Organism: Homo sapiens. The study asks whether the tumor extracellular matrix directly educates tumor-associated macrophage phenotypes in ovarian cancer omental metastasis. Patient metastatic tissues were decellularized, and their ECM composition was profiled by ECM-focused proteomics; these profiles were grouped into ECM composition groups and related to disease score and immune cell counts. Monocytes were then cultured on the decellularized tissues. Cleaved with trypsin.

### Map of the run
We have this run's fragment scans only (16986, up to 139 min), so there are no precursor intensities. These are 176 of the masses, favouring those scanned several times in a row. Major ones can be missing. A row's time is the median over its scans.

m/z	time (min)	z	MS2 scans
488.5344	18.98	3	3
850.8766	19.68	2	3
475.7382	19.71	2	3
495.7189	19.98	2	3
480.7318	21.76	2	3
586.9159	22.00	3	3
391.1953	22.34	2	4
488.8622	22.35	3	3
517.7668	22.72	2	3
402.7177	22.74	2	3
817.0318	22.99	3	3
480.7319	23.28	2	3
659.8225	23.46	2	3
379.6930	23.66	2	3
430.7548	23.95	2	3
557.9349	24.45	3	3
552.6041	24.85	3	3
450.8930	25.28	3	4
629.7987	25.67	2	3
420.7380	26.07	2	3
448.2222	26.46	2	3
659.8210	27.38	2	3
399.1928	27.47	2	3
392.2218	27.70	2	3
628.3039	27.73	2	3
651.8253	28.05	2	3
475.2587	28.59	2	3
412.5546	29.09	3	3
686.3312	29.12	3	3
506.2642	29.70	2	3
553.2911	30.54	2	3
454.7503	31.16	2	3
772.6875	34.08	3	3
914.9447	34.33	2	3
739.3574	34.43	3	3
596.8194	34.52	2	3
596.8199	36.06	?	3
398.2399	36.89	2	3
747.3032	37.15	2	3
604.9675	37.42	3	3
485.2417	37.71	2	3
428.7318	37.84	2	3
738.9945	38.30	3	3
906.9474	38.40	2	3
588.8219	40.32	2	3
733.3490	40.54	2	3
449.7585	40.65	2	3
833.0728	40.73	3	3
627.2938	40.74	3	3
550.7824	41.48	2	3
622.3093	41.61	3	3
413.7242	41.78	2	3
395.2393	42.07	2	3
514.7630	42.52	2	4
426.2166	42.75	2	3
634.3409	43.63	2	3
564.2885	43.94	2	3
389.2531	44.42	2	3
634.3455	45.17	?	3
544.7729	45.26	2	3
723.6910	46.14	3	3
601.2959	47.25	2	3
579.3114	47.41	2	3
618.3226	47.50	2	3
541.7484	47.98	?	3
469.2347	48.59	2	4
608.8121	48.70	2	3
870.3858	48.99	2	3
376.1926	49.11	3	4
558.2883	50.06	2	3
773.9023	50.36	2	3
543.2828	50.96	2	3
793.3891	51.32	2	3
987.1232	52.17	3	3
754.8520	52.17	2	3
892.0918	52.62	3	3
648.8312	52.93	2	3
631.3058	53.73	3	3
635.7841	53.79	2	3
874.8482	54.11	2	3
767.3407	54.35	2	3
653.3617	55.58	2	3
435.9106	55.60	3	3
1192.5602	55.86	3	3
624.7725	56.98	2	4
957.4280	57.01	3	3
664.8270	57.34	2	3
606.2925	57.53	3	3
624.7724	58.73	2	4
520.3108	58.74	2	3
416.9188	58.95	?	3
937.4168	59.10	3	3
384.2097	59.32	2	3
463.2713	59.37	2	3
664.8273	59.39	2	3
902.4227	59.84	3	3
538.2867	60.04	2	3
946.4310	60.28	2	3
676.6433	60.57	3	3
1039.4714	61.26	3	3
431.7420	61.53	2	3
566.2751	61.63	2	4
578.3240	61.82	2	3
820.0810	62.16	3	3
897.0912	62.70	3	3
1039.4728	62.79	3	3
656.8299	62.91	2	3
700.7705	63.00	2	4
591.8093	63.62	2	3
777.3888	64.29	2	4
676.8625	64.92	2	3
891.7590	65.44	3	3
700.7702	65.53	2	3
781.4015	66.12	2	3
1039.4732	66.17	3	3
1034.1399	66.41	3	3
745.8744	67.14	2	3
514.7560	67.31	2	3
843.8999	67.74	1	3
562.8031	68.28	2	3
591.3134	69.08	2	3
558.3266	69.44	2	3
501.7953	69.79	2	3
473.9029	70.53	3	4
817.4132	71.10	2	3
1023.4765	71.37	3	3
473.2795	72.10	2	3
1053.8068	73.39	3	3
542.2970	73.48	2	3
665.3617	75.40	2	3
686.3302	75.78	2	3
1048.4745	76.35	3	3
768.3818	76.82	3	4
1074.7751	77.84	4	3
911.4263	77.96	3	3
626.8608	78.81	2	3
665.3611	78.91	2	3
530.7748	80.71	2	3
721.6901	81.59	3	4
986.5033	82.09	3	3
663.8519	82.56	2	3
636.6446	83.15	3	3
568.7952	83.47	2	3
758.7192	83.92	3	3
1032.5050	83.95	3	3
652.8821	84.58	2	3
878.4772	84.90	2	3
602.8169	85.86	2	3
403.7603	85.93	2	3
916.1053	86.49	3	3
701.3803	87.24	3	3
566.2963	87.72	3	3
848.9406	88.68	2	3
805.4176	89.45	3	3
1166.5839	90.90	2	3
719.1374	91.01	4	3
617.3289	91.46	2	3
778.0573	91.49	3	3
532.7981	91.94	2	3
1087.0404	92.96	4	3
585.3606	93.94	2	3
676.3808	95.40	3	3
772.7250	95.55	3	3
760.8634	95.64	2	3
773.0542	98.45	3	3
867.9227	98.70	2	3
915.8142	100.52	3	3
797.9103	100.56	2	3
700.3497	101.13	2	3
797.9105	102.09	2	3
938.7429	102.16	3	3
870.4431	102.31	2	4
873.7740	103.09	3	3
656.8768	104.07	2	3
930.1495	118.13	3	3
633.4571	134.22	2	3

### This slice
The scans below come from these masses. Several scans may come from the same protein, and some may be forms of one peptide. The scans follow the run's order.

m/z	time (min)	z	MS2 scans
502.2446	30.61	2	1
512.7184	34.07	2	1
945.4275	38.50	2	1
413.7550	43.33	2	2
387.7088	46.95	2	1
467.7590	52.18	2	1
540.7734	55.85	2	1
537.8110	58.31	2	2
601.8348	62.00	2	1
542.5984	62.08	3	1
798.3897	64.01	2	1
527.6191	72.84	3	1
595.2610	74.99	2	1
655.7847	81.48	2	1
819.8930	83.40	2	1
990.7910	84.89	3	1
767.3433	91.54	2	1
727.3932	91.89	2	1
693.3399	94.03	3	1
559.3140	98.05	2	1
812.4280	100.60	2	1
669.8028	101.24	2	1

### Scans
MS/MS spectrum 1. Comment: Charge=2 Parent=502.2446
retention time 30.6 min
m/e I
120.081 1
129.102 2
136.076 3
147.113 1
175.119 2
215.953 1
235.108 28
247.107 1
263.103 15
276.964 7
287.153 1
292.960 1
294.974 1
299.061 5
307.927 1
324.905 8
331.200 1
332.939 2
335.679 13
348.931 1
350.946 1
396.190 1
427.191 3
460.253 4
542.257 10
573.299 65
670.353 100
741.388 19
Possible sequences: {"DFAPP(ox)GQQK": "75%"}
Protein: Voltage-gated monoatomic cation channel TMEM109 (TMEM109, Q9BVC6), if the peptide is right
Peaks accounted for: 147.11 y1, 460.25 y4, 573.30 y5, 287.15 y5²⁺, 670.35 y6, 335.68 y6²⁺, 741.39 y7, 263.10 b2, 129.10 y1-H2O, 235.11 a2, 396.19 internal-PP(ox)GQ, 427.19 internal-P(ox)GQQ, 120.08 imm F

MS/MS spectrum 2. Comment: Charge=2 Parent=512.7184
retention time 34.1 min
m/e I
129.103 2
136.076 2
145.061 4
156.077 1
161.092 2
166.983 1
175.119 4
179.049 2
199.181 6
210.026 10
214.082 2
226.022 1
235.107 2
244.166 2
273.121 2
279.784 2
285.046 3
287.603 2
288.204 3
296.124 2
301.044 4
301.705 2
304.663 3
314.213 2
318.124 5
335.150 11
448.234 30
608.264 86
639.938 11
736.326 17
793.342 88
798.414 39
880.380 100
Possible sequences: {"SGSGQC(cam)LC(cam)R": "99%"}
Protein: Stabilin-1 (STAB1, Q9NY15)
Peaks accounted for: 175.12 y1, 335.15 y2, 448.23 y3, 608.26 y4, 736.33 y5, 793.34 y6, 880.38 y7, 145.06 b2, 318.12 y2-NH3, 296.12 y4-NH3²⁺, 214.08 b3-H2O, 273.12 internal-SGQ

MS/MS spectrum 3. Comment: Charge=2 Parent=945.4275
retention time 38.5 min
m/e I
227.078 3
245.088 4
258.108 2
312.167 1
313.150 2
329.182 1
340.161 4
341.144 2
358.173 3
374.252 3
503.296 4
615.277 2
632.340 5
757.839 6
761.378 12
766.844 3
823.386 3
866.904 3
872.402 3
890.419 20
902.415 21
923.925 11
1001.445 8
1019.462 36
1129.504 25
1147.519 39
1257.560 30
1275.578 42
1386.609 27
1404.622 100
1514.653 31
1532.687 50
Possible sequences: {"(carb)-NSLQEQQEEEEEARK": "90%"}
Protein: Myosin-10 (MYH10, P35580)
Peaks accounted for: 374.25 y3, 503.30 y4, 632.34 y5, 761.38 y6, 890.42 y7, 1019.46 y8, 1147.52 y9, 1275.58 y10, 1404.62 y11, 1532.69 y12, 766.84 y12²⁺, 823.39 y13²⁺, 866.90 y14²⁺, 245.09 b2, 358.17 b3, 615.28 b5, 872.40 y7-H2O, 1001.45 y8-H2O, 1129.50 y9-H2O, 1257.56 y10-H2O, 1386.61 y11-H2O, 1514.65 y12-H2O, 757.84 y12-H2O²⁺, 227.08 b2-H2O, 340.16 b3-H2O, 341.14 b3-NH3, 258.11 internal-QE, 329.18 internal-SLQ

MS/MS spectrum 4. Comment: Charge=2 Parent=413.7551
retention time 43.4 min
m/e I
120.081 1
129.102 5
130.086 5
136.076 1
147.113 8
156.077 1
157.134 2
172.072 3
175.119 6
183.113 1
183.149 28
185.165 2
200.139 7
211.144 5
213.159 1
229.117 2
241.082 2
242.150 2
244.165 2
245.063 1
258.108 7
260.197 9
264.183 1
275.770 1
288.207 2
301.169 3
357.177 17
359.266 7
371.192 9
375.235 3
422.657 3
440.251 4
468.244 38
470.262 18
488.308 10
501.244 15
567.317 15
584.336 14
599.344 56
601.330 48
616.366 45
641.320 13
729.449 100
Possible sequences: {"PIQEVLK": "99%"}
Protein: All-trans-retinol dehydrogenase [NAD(+)] ADH1B (ADH1B, P00325) (or a close relative)
Peaks accounted for: 147.11 y1, 260.20 y2, 359.27 y3, 488.31 y4, 616.37 y5, 729.45 y6, 211.14 b2, 468.24 b4, 567.32 b5, 129.10 y1-H2O, 130.09 y1-NH3, 599.34 y5-NH3, 183.15 a2, 440.25 a4, 185.17 internal-VL-CO, 213.16 internal-VL, 229.12 internal-EV, 242.15 internal-IQ, 258.11 internal-QE, 357.18 internal-QEV, 371.19 internal-IQE, 470.26 internal-IQEV

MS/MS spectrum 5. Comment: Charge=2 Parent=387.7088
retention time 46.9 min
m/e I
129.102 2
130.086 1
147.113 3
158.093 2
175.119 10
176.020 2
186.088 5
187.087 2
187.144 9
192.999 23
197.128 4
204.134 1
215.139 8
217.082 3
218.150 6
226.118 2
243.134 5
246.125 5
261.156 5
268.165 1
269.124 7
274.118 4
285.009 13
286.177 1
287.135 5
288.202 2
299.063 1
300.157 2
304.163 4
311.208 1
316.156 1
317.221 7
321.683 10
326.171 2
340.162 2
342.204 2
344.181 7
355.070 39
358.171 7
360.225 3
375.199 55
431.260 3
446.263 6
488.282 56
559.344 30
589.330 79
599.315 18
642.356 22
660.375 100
Possible sequences: {"QGTLAER": "98%"}
Protein: Succinyl-CoA:3-ketoacid coenzyme A transferase 1, mitochondrial (OXCT1, P55809) (or a close relative)
Peaks accounted for: 175.12 y1, 304.16 y2, 375.20 y3, 488.28 y4, 589.33 y5, 186.09 b2, 287.14 b3, 358.17 y3-NH3, 269.12 b3-H2O, 158.09 a2, 268.17 internal-TLA-H2O, 286.18 internal-TLA

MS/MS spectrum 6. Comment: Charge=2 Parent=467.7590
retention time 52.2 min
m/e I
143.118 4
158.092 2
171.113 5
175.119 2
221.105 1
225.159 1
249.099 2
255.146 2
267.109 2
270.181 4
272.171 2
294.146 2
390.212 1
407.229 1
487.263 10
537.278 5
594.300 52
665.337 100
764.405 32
Possible sequences: {"GLVAGFQSR": "99%"}
Protein: Dermatopontin (DPT, Q07507)
Peaks accounted for: 175.12 y1, 390.21 y3, 537.28 y4, 594.30 y5, 665.34 y6, 764.41 y7, 171.11 b2, 270.18 b3, 158.09 y1-NH3, 143.12 a2

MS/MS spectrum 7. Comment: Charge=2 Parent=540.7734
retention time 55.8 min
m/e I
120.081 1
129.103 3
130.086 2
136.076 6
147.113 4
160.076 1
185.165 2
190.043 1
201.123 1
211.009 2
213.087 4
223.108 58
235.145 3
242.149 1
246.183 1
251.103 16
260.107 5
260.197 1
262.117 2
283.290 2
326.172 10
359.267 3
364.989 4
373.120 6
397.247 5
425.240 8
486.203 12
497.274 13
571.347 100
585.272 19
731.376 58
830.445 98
Possible sequences: {"SYVC(cam)PDLVK": "99%"}
Protein: Actin-related protein 3 (ACTR3, P61158)
Peaks accounted for: 147.11 y1, 246.18 y2, 359.27 y3, 571.35 y5, 731.38 y6, 830.45 y7, 251.10 b2, 129.10 y1-H2O, 130.09 y1-NH3, 223.11 a2, 213.09 internal-PD, 260.11 internal-VC(cam), 326.17 internal-PDL, 373.12 internal-C(cam)PD, 425.24 internal-PDLV, 486.20 internal-C(cam)PDL, 136.08 imm Y

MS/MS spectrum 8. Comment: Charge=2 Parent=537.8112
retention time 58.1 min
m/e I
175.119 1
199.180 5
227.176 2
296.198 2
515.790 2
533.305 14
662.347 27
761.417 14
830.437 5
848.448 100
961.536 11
Possible sequences: {"LLSVEGSTLR": "99%"}
Protein: Unconventional myosin-Ic (MYO1C, O00159)
Peaks accounted for: 175.12 y1, 533.31 y5, 662.35 y6, 761.42 y7, 848.45 y8, 961.54 y9, 227.18 b2, 830.44 y8-H2O, 296.20 b3-H2O, 199.18 a2

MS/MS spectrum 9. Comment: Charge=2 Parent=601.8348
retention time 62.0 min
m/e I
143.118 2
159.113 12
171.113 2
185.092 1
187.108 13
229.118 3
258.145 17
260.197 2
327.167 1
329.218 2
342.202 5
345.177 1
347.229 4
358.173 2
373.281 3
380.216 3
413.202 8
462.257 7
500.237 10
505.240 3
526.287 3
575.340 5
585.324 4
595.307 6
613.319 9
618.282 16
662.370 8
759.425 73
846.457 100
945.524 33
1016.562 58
Possible sequences: {"SVAVSPSLDLSK": "99%"}
Protein: Filamin-A (FLNA, P21333)
Peaks accounted for: 347.23 y3, 462.26 y4, 575.34 y5, 662.37 y6, 759.43 y7, 380.22 y7²⁺, 846.46 y8, 945.52 y9, 1016.56 y10, 187.11 b2, 258.15 b3, 329.22 y3-H2O, 159.11 a2, 143.12 internal-VA-CO, 171.11 internal-VA, 185.09 internal-SP, 229.12 internal-LD, 342.20 internal-LDL, 413.20 internal-PSLD, 526.29 internal-PSLDL, 613.32 internal-PSLDLS

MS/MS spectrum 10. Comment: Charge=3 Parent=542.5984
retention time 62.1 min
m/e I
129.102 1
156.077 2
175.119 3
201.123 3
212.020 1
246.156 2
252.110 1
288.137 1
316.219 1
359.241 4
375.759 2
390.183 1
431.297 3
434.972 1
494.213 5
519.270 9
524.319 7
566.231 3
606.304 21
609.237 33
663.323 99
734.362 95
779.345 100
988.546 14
Possible sequences: {"(carb)-AHNQDLGLAGSC(cam)LAR": "90%"}
Protein: Collagen alpha-2(IV) chain (COL4A2, P08572)
Peaks accounted for: 175.12 y1, 246.16 y2, 359.24 y3, 519.27 y4, 606.30 y5, 663.32 y6, 734.36 y7, 252.11 b2, 494.21 b4, 609.24 b5, 779.35 b7

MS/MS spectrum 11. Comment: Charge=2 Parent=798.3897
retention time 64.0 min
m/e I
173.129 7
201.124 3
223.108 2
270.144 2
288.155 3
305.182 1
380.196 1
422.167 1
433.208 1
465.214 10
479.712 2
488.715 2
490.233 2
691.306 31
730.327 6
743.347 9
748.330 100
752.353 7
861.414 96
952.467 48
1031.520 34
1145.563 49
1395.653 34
Possible sequences: {"TVSYNGILGPEC(cam)GTK": "99%"}
Protein: Protein-glutamine gamma-glutamyltransferase 2 (TGM2, P21980)
Peaks accounted for: 305.18 y3, 465.21 y4, 691.31 y6, 748.33 y7, 861.41 y8, 1031.52 y10, 1145.56 y11, 1395.65 y13, 201.12 b2, 288.16 b3, 270.14 b3-H2O, 433.21 b4-H2O, 173.13 a2, 422.17 internal-SYNG

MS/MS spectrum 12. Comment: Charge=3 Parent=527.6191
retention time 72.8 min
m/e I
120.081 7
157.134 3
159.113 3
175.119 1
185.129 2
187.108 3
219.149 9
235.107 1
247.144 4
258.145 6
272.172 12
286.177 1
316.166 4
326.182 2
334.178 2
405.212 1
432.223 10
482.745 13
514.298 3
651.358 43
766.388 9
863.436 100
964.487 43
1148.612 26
Possible sequences: {"VFSVAITPDHLEPR": "99%"}
Protein: Collagen alpha-1(VI) chain (COL6A1, P12109)
Peaks accounted for: 175.12 y1, 272.17 y2, 514.30 y4, 651.36 y5, 326.18 y5²⁺, 766.39 y6, 863.44 y7, 432.22 y7²⁺, 964.49 y8, 482.75 y8²⁺, 1148.61 y10, 247.14 b2, 334.18 b3, 316.17 b3-H2O, 219.15 a2, 157.13 internal-AI-CO, 159.11 internal-SV-CO, 185.13 internal-AI, 187.11 internal-SV, 235.11 internal-FS, 258.15 internal-SVA, 286.18 internal-AIT, 405.21 internal-FSVA, 120.08 imm F

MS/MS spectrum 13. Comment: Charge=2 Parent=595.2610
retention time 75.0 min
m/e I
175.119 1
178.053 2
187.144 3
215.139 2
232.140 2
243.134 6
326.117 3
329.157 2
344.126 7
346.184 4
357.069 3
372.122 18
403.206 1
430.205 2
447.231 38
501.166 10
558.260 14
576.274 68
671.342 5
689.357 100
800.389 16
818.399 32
Possible sequences: {"C(pyrocam)DLELETNGR": "70%"}
Protein: Protein-glutamine gamma-glutamyltransferase 2 (TGM2, P21980), if the peptide is right
Peaks accounted for: 175.12 y1, 232.14 y2, 346.18 y3, 447.23 y4, 576.27 y5, 689.36 y6, 818.40 y7, 372.12 b3, 501.17 b4, 329.16 y3-NH3, 430.21 y4-NH3, 558.26 y5-H2O, 671.34 y6-H2O, 800.39 y7-H2O, 344.13 a3, 215.14 internal-LE-CO, 243.13 internal-LE

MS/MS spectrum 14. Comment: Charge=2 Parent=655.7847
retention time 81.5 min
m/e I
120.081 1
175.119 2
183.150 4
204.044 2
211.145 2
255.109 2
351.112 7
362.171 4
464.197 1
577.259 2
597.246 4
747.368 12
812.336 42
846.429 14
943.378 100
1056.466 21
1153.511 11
Possible sequences: {"(carb)-NPIMSQC(cam)FDR": "85%"}
Protein: Unconventional myosin-Ic (MYO1C, O00159)
Peaks accounted for: 175.12 y1, 597.25 y4, 812.34 y6, 943.38 y7, 1056.47 y8, 1153.51 y9, 577.26 y9²⁺, 255.11 b2, 183.15 internal-PI-CO, 211.15 internal-PI, 120.08 imm F

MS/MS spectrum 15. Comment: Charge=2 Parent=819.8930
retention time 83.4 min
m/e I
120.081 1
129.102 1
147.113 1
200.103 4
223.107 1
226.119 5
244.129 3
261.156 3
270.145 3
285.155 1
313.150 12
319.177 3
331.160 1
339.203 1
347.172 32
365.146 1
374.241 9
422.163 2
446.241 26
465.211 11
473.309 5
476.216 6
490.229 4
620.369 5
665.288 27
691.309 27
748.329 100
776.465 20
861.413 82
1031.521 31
Relative to scan 11, the neutral mass is about 43.01 Da heavier. The peaks in common include scan 11's y4, y6, y7, y8 and y10. Shifted by that mass: scan 11's b2 to 244.13, b3 to 331.16.
Possible sequences: {"(carb)-TVSYNGILGPEC(cam)GTK": "90%"}
Protein: Protein-glutamine gamma-glutamyltransferase 2 (TGM2, P21980)
Peaks accounted for: 147.11 y1, 465.21 y4, 691.31 y6, 748.33 y7, 861.41 y8, 1031.52 y10, 244.13 b2, 331.16 b3, 665.29 b6, 129.10 y1-H2O, 226.12 b2-H2O, 313.15 b3-H2O, 476.22 b4-H2O, 285.16 internal-NGI, 365.15 internal-SYN

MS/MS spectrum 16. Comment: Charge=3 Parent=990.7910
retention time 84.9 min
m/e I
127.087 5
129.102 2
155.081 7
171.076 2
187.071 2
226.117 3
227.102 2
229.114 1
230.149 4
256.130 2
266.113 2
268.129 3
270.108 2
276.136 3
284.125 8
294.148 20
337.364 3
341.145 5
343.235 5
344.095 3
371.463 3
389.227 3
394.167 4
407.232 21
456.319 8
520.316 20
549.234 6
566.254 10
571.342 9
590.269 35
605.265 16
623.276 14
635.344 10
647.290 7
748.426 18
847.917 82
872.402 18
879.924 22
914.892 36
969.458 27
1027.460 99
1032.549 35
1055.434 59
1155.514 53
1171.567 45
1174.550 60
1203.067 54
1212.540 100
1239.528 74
Possible sequences: {"GPEGPQGPP(ox)GHQGPP(ox)GPDEC(cam)EILDIIM(ox)K": "60%"}
Protein: Collagen alpha-1(VI) chain (COL6A1, P12109), if the peptide is right
Peaks accounted for: 294.15 y2, 407.23 y3, 520.32 y4, 635.34 y5, 748.43 y6, 879.92 y15²⁺, 1174.55 y21²⁺, 1203.07 y22²⁺, 155.08 b2, 284.13 b3, 341.15 b4, 566.25 b6, 623.28 b7, 1027.46 b11, 1155.51 b12, 1212.54 b13, 1055.43 b21²⁺, 129.10 y1-H2O, 230.15 y2-CH4SO, 276.14 y2-H2O, 343.24 y3-CH4SO, 456.32 y4-CH4SO, 571.34 y5-CH4SO, 847.92 y15-CH4SO²⁺, 266.11 b3-H2O, 549.23 b6-NH3, 605.27 b7-H2O, 872.40 b10-H2O, 127.09 a2, 256.13 a3, 969.46 precursor-CH4SO³⁺, 171.08 internal-P(ox)G, 187.07 internal-EG, 226.12 internal-PQ, 227.10 internal-PE, 268.13 internal-GPP(ox), 270.11 internal-GPD, 590.27 internal-PP(ox)GHQG

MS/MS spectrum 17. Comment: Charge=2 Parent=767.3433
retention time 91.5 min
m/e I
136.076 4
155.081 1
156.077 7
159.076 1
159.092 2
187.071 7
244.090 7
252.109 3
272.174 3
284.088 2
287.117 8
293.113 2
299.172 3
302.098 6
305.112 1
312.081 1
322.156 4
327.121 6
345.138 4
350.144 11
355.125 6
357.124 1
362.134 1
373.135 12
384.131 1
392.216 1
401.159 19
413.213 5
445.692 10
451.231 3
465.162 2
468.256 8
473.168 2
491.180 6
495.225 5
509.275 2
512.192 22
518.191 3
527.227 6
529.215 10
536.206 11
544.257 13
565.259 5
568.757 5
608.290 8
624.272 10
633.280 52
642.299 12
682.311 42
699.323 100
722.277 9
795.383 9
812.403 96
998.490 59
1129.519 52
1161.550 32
Possible sequences: {"ADGEYWLGLQNMH": "99%"}
Protein: Microfibril-associated glycoprotein 4 (MFAP4, P55083)
Peaks accounted for: 156.08 y1, 287.12 y2, 401.16 y3, 529.22 y4, 642.30 y5, 699.32 y6, 812.40 y7, 998.49 y8, 1161.55 y9, 187.07 b2, 244.09 b3, 373.14 b4, 722.28 b6, 384.13 y3-NH3, 512.19 y4-NH3, 795.38 y7-NH3, 355.13 b4-H2O, 518.19 b5-H2O, 159.08 a2, 345.14 a4, 284.09 internal-DGE-H2O, 293.11 internal-EY, 299.17 internal-GLQ, 302.10 internal-DGE, 413.21 internal-GLQN, 465.16 internal-DGEY, 136.08 imm Y, 159.09 imm W

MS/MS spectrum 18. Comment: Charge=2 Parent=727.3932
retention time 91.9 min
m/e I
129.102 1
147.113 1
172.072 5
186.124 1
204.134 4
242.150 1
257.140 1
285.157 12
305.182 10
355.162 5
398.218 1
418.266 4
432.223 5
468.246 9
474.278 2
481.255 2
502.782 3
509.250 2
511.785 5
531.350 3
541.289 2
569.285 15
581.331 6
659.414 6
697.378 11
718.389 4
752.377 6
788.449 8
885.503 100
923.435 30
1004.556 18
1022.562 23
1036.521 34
Possible sequences: {"(carb)-QLFHPEQLITGK": "70%", "(carb)-QIFHPEQLITGK": "20%"}
The sequence fits with Ile and with Leu.
Protein: Tubulin alpha-1B chain (TUBA1B, P68363) (or a close relative)
Peaks accounted for under the best match: 147.11 y1, 204.13 y2, 305.18 y3, 418.27 y4, 531.35 y5, 659.41 y6, 788.45 y7, 885.50 y8, 1022.56 y9, 511.79 y9²⁺, 172.07 b1, 285.16 b2, 432.22 b3, 569.29 b4, 923.44 b7, 1036.52 b8, 129.10 y1-H2O, 186.12 y2-H2O, 1004.56 y9-H2O, 502.78 y9-H2O²⁺, 541.29 a4, 718.39 precursor-H2O²⁺, 242.15 internal-QL, 355.16 internal-PEQ, 398.22 internal-LFH, 468.25 internal-PEQL, 581.33 internal-PEQLI

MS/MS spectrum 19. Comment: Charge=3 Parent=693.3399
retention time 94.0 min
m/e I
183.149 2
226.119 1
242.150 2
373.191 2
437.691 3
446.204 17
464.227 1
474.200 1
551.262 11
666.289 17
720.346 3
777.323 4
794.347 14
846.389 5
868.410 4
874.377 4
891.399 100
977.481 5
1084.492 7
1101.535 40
Possible sequences: {"IQMLSFAGEPLPQN(deam)SSMAR": "90%"}
Protein: Amine oxidase [copper-containing] 3 (AOC3, Q16853)
Peaks accounted for: 464.23 y4, 551.26 y5, 666.29 y6, 794.35 y7, 891.40 y8, 446.20 y8²⁺, 1101.54 y10, 242.15 b2, 373.19 b3, 977.48 b9, 777.32 y7-NH3, 874.38 y8-NH3, 437.69 y8-NH3²⁺, 226.12 internal-PQ

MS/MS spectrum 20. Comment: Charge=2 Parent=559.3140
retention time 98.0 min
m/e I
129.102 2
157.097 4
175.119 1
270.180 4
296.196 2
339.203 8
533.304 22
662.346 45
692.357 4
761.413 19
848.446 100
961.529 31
Compared with scan 8, this peptide measures about 43.01 Da heavier. Recurring here: that scan's y1, y5, y6, y7, y8 and y9. Shifted by that mass: that scan's b2 to 270.18.
Possible sequences: {"(carb)-LLSVEGSTLR": "85%"}
Protein: Unconventional myosin-Ic (MYO1C, O00159)
Peaks accounted for: 175.12 y1, 533.30 y5, 662.35 y6, 761.41 y7, 848.45 y8, 961.53 y9, 157.10 b1, 270.18 b2, 339.20 b3-H2O, 129.10 a1

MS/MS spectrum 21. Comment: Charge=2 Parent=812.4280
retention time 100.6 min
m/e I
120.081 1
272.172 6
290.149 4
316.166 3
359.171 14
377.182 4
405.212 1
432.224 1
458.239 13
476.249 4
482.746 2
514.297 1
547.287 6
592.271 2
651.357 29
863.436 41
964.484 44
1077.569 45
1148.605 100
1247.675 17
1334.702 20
Against scan 12, the neutral mass is about 43.01 Da heavier. Shared peaks include that scan's y2, y4, y5, y7, y7²⁺, y8, y8²⁺ and y10. Moved by the same mass: scan 12's b2 to 290.15, b3 to 377.18.
Possible sequences: {"(carb)-VFSVAITPDHLEPR": "85%"}
Protein: Collagen alpha-1(VI) chain (COL6A1, P12109)
Peaks accounted for: 272.17 y2, 514.30 y4, 651.36 y5, 863.44 y7, 432.22 y7²⁺, 964.48 y8, 482.75 y8²⁺, 1077.57 y9, 1148.61 y10, 1247.68 y11, 1334.70 y12, 290.15 b2, 377.18 b3, 476.25 b4, 547.29 b5, 359.17 b3-H2O, 458.24 b4-H2O, 405.21 internal-FSVA, 592.27 internal-PDHLE, 120.08 imm F

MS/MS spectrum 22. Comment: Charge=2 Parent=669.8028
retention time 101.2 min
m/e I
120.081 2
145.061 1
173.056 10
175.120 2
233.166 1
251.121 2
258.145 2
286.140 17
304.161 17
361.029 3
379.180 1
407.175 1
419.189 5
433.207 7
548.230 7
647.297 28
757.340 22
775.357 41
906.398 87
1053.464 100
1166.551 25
Possible sequences: {"(carb)-EIFMQVEDER": "90%"}
Protein: Myosin-10 (MYH10, P35580)
Peaks accounted for: 175.12 y1, 304.16 y2, 419.19 y3, 548.23 y4, 647.30 y5, 775.36 y6, 906.40 y7, 1053.46 y8, 1166.55 y9, 173.06 b1, 286.14 b2, 433.21 b3, 757.34 y6-H2O, 379.18 y6-H2O²⁺, 145.06 a1, 258.15 a2, 407.18 internal-FMQ, 120.08 imm F

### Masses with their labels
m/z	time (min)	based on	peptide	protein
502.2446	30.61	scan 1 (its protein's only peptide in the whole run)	DFAPP(ox)GQQK (uncertain)	TMEM109, if the peptide is right (rests on one peptide)
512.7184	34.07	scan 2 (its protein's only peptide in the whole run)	SGSGQC(cam)LC(cam)R	STAB1 (rests on one peptide)
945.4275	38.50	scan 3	(carb)-NSLQEQQEEEEEARK	MYH10
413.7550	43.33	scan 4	PIQEVLK	ADH1B (or a close relative)
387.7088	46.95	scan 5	QGTLAER	OXCT1 (or a close relative)
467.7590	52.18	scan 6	GLVAGFQSR	DPT
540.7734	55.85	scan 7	SYVC(cam)PDLVK	ACTR3
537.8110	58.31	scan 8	LLSVEGSTLR	MYO1C
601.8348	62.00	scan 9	SVAVSPSLDLSK	FLNA
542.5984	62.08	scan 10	(carb)-AHNQDLGLAGSC(cam)LAR	COL4A2
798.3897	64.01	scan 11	TVSYNGILGPEC(cam)GTK	TGM2
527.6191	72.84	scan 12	VFSVAITPDHLEPR	COL6A1
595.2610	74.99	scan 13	C(pyrocam)DLELETNGR (uncertain)	TGM2, if the peptide is right
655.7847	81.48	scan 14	(carb)-NPIMSQC(cam)FDR	MYO1C
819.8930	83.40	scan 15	(carb)-TVSYNGILGPEC(cam)GTK	TGM2
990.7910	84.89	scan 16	GPEGPQGPP(ox)GHQGPP(ox)GPDEC(cam)EILDIIM(ox)K (uncertain)	COL6A1, if the peptide is right
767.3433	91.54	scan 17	ADGEYWLGLQNMH	MFAP4
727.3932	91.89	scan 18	(carb)-QLFHPEQLITGK (I or L uncertain)	TUBA1B (or a close relative)
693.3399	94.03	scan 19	IQMLSFAGEPLPQN(deam)SSMAR	AOC3
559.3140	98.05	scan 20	(carb)-LLSVEGSTLR	MYO1C
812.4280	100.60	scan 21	(carb)-VFSVAITPDHLEPR	COL6A1
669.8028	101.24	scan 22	(carb)-EIFMQVEDER	MYH10

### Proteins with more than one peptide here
- Scans 3 and 22: 2 peptides of Myosin-10 (MYH10, P35580). These scans cover residues 1346-1360 and 1853-1862 of its 1976 residues.
- Scans 8, 14 and 20: 2 peptides of Unconventional myosin-Ic (MYO1C, O00159). These scans cover residues 341-350 and 579-588 of its 1063 residues.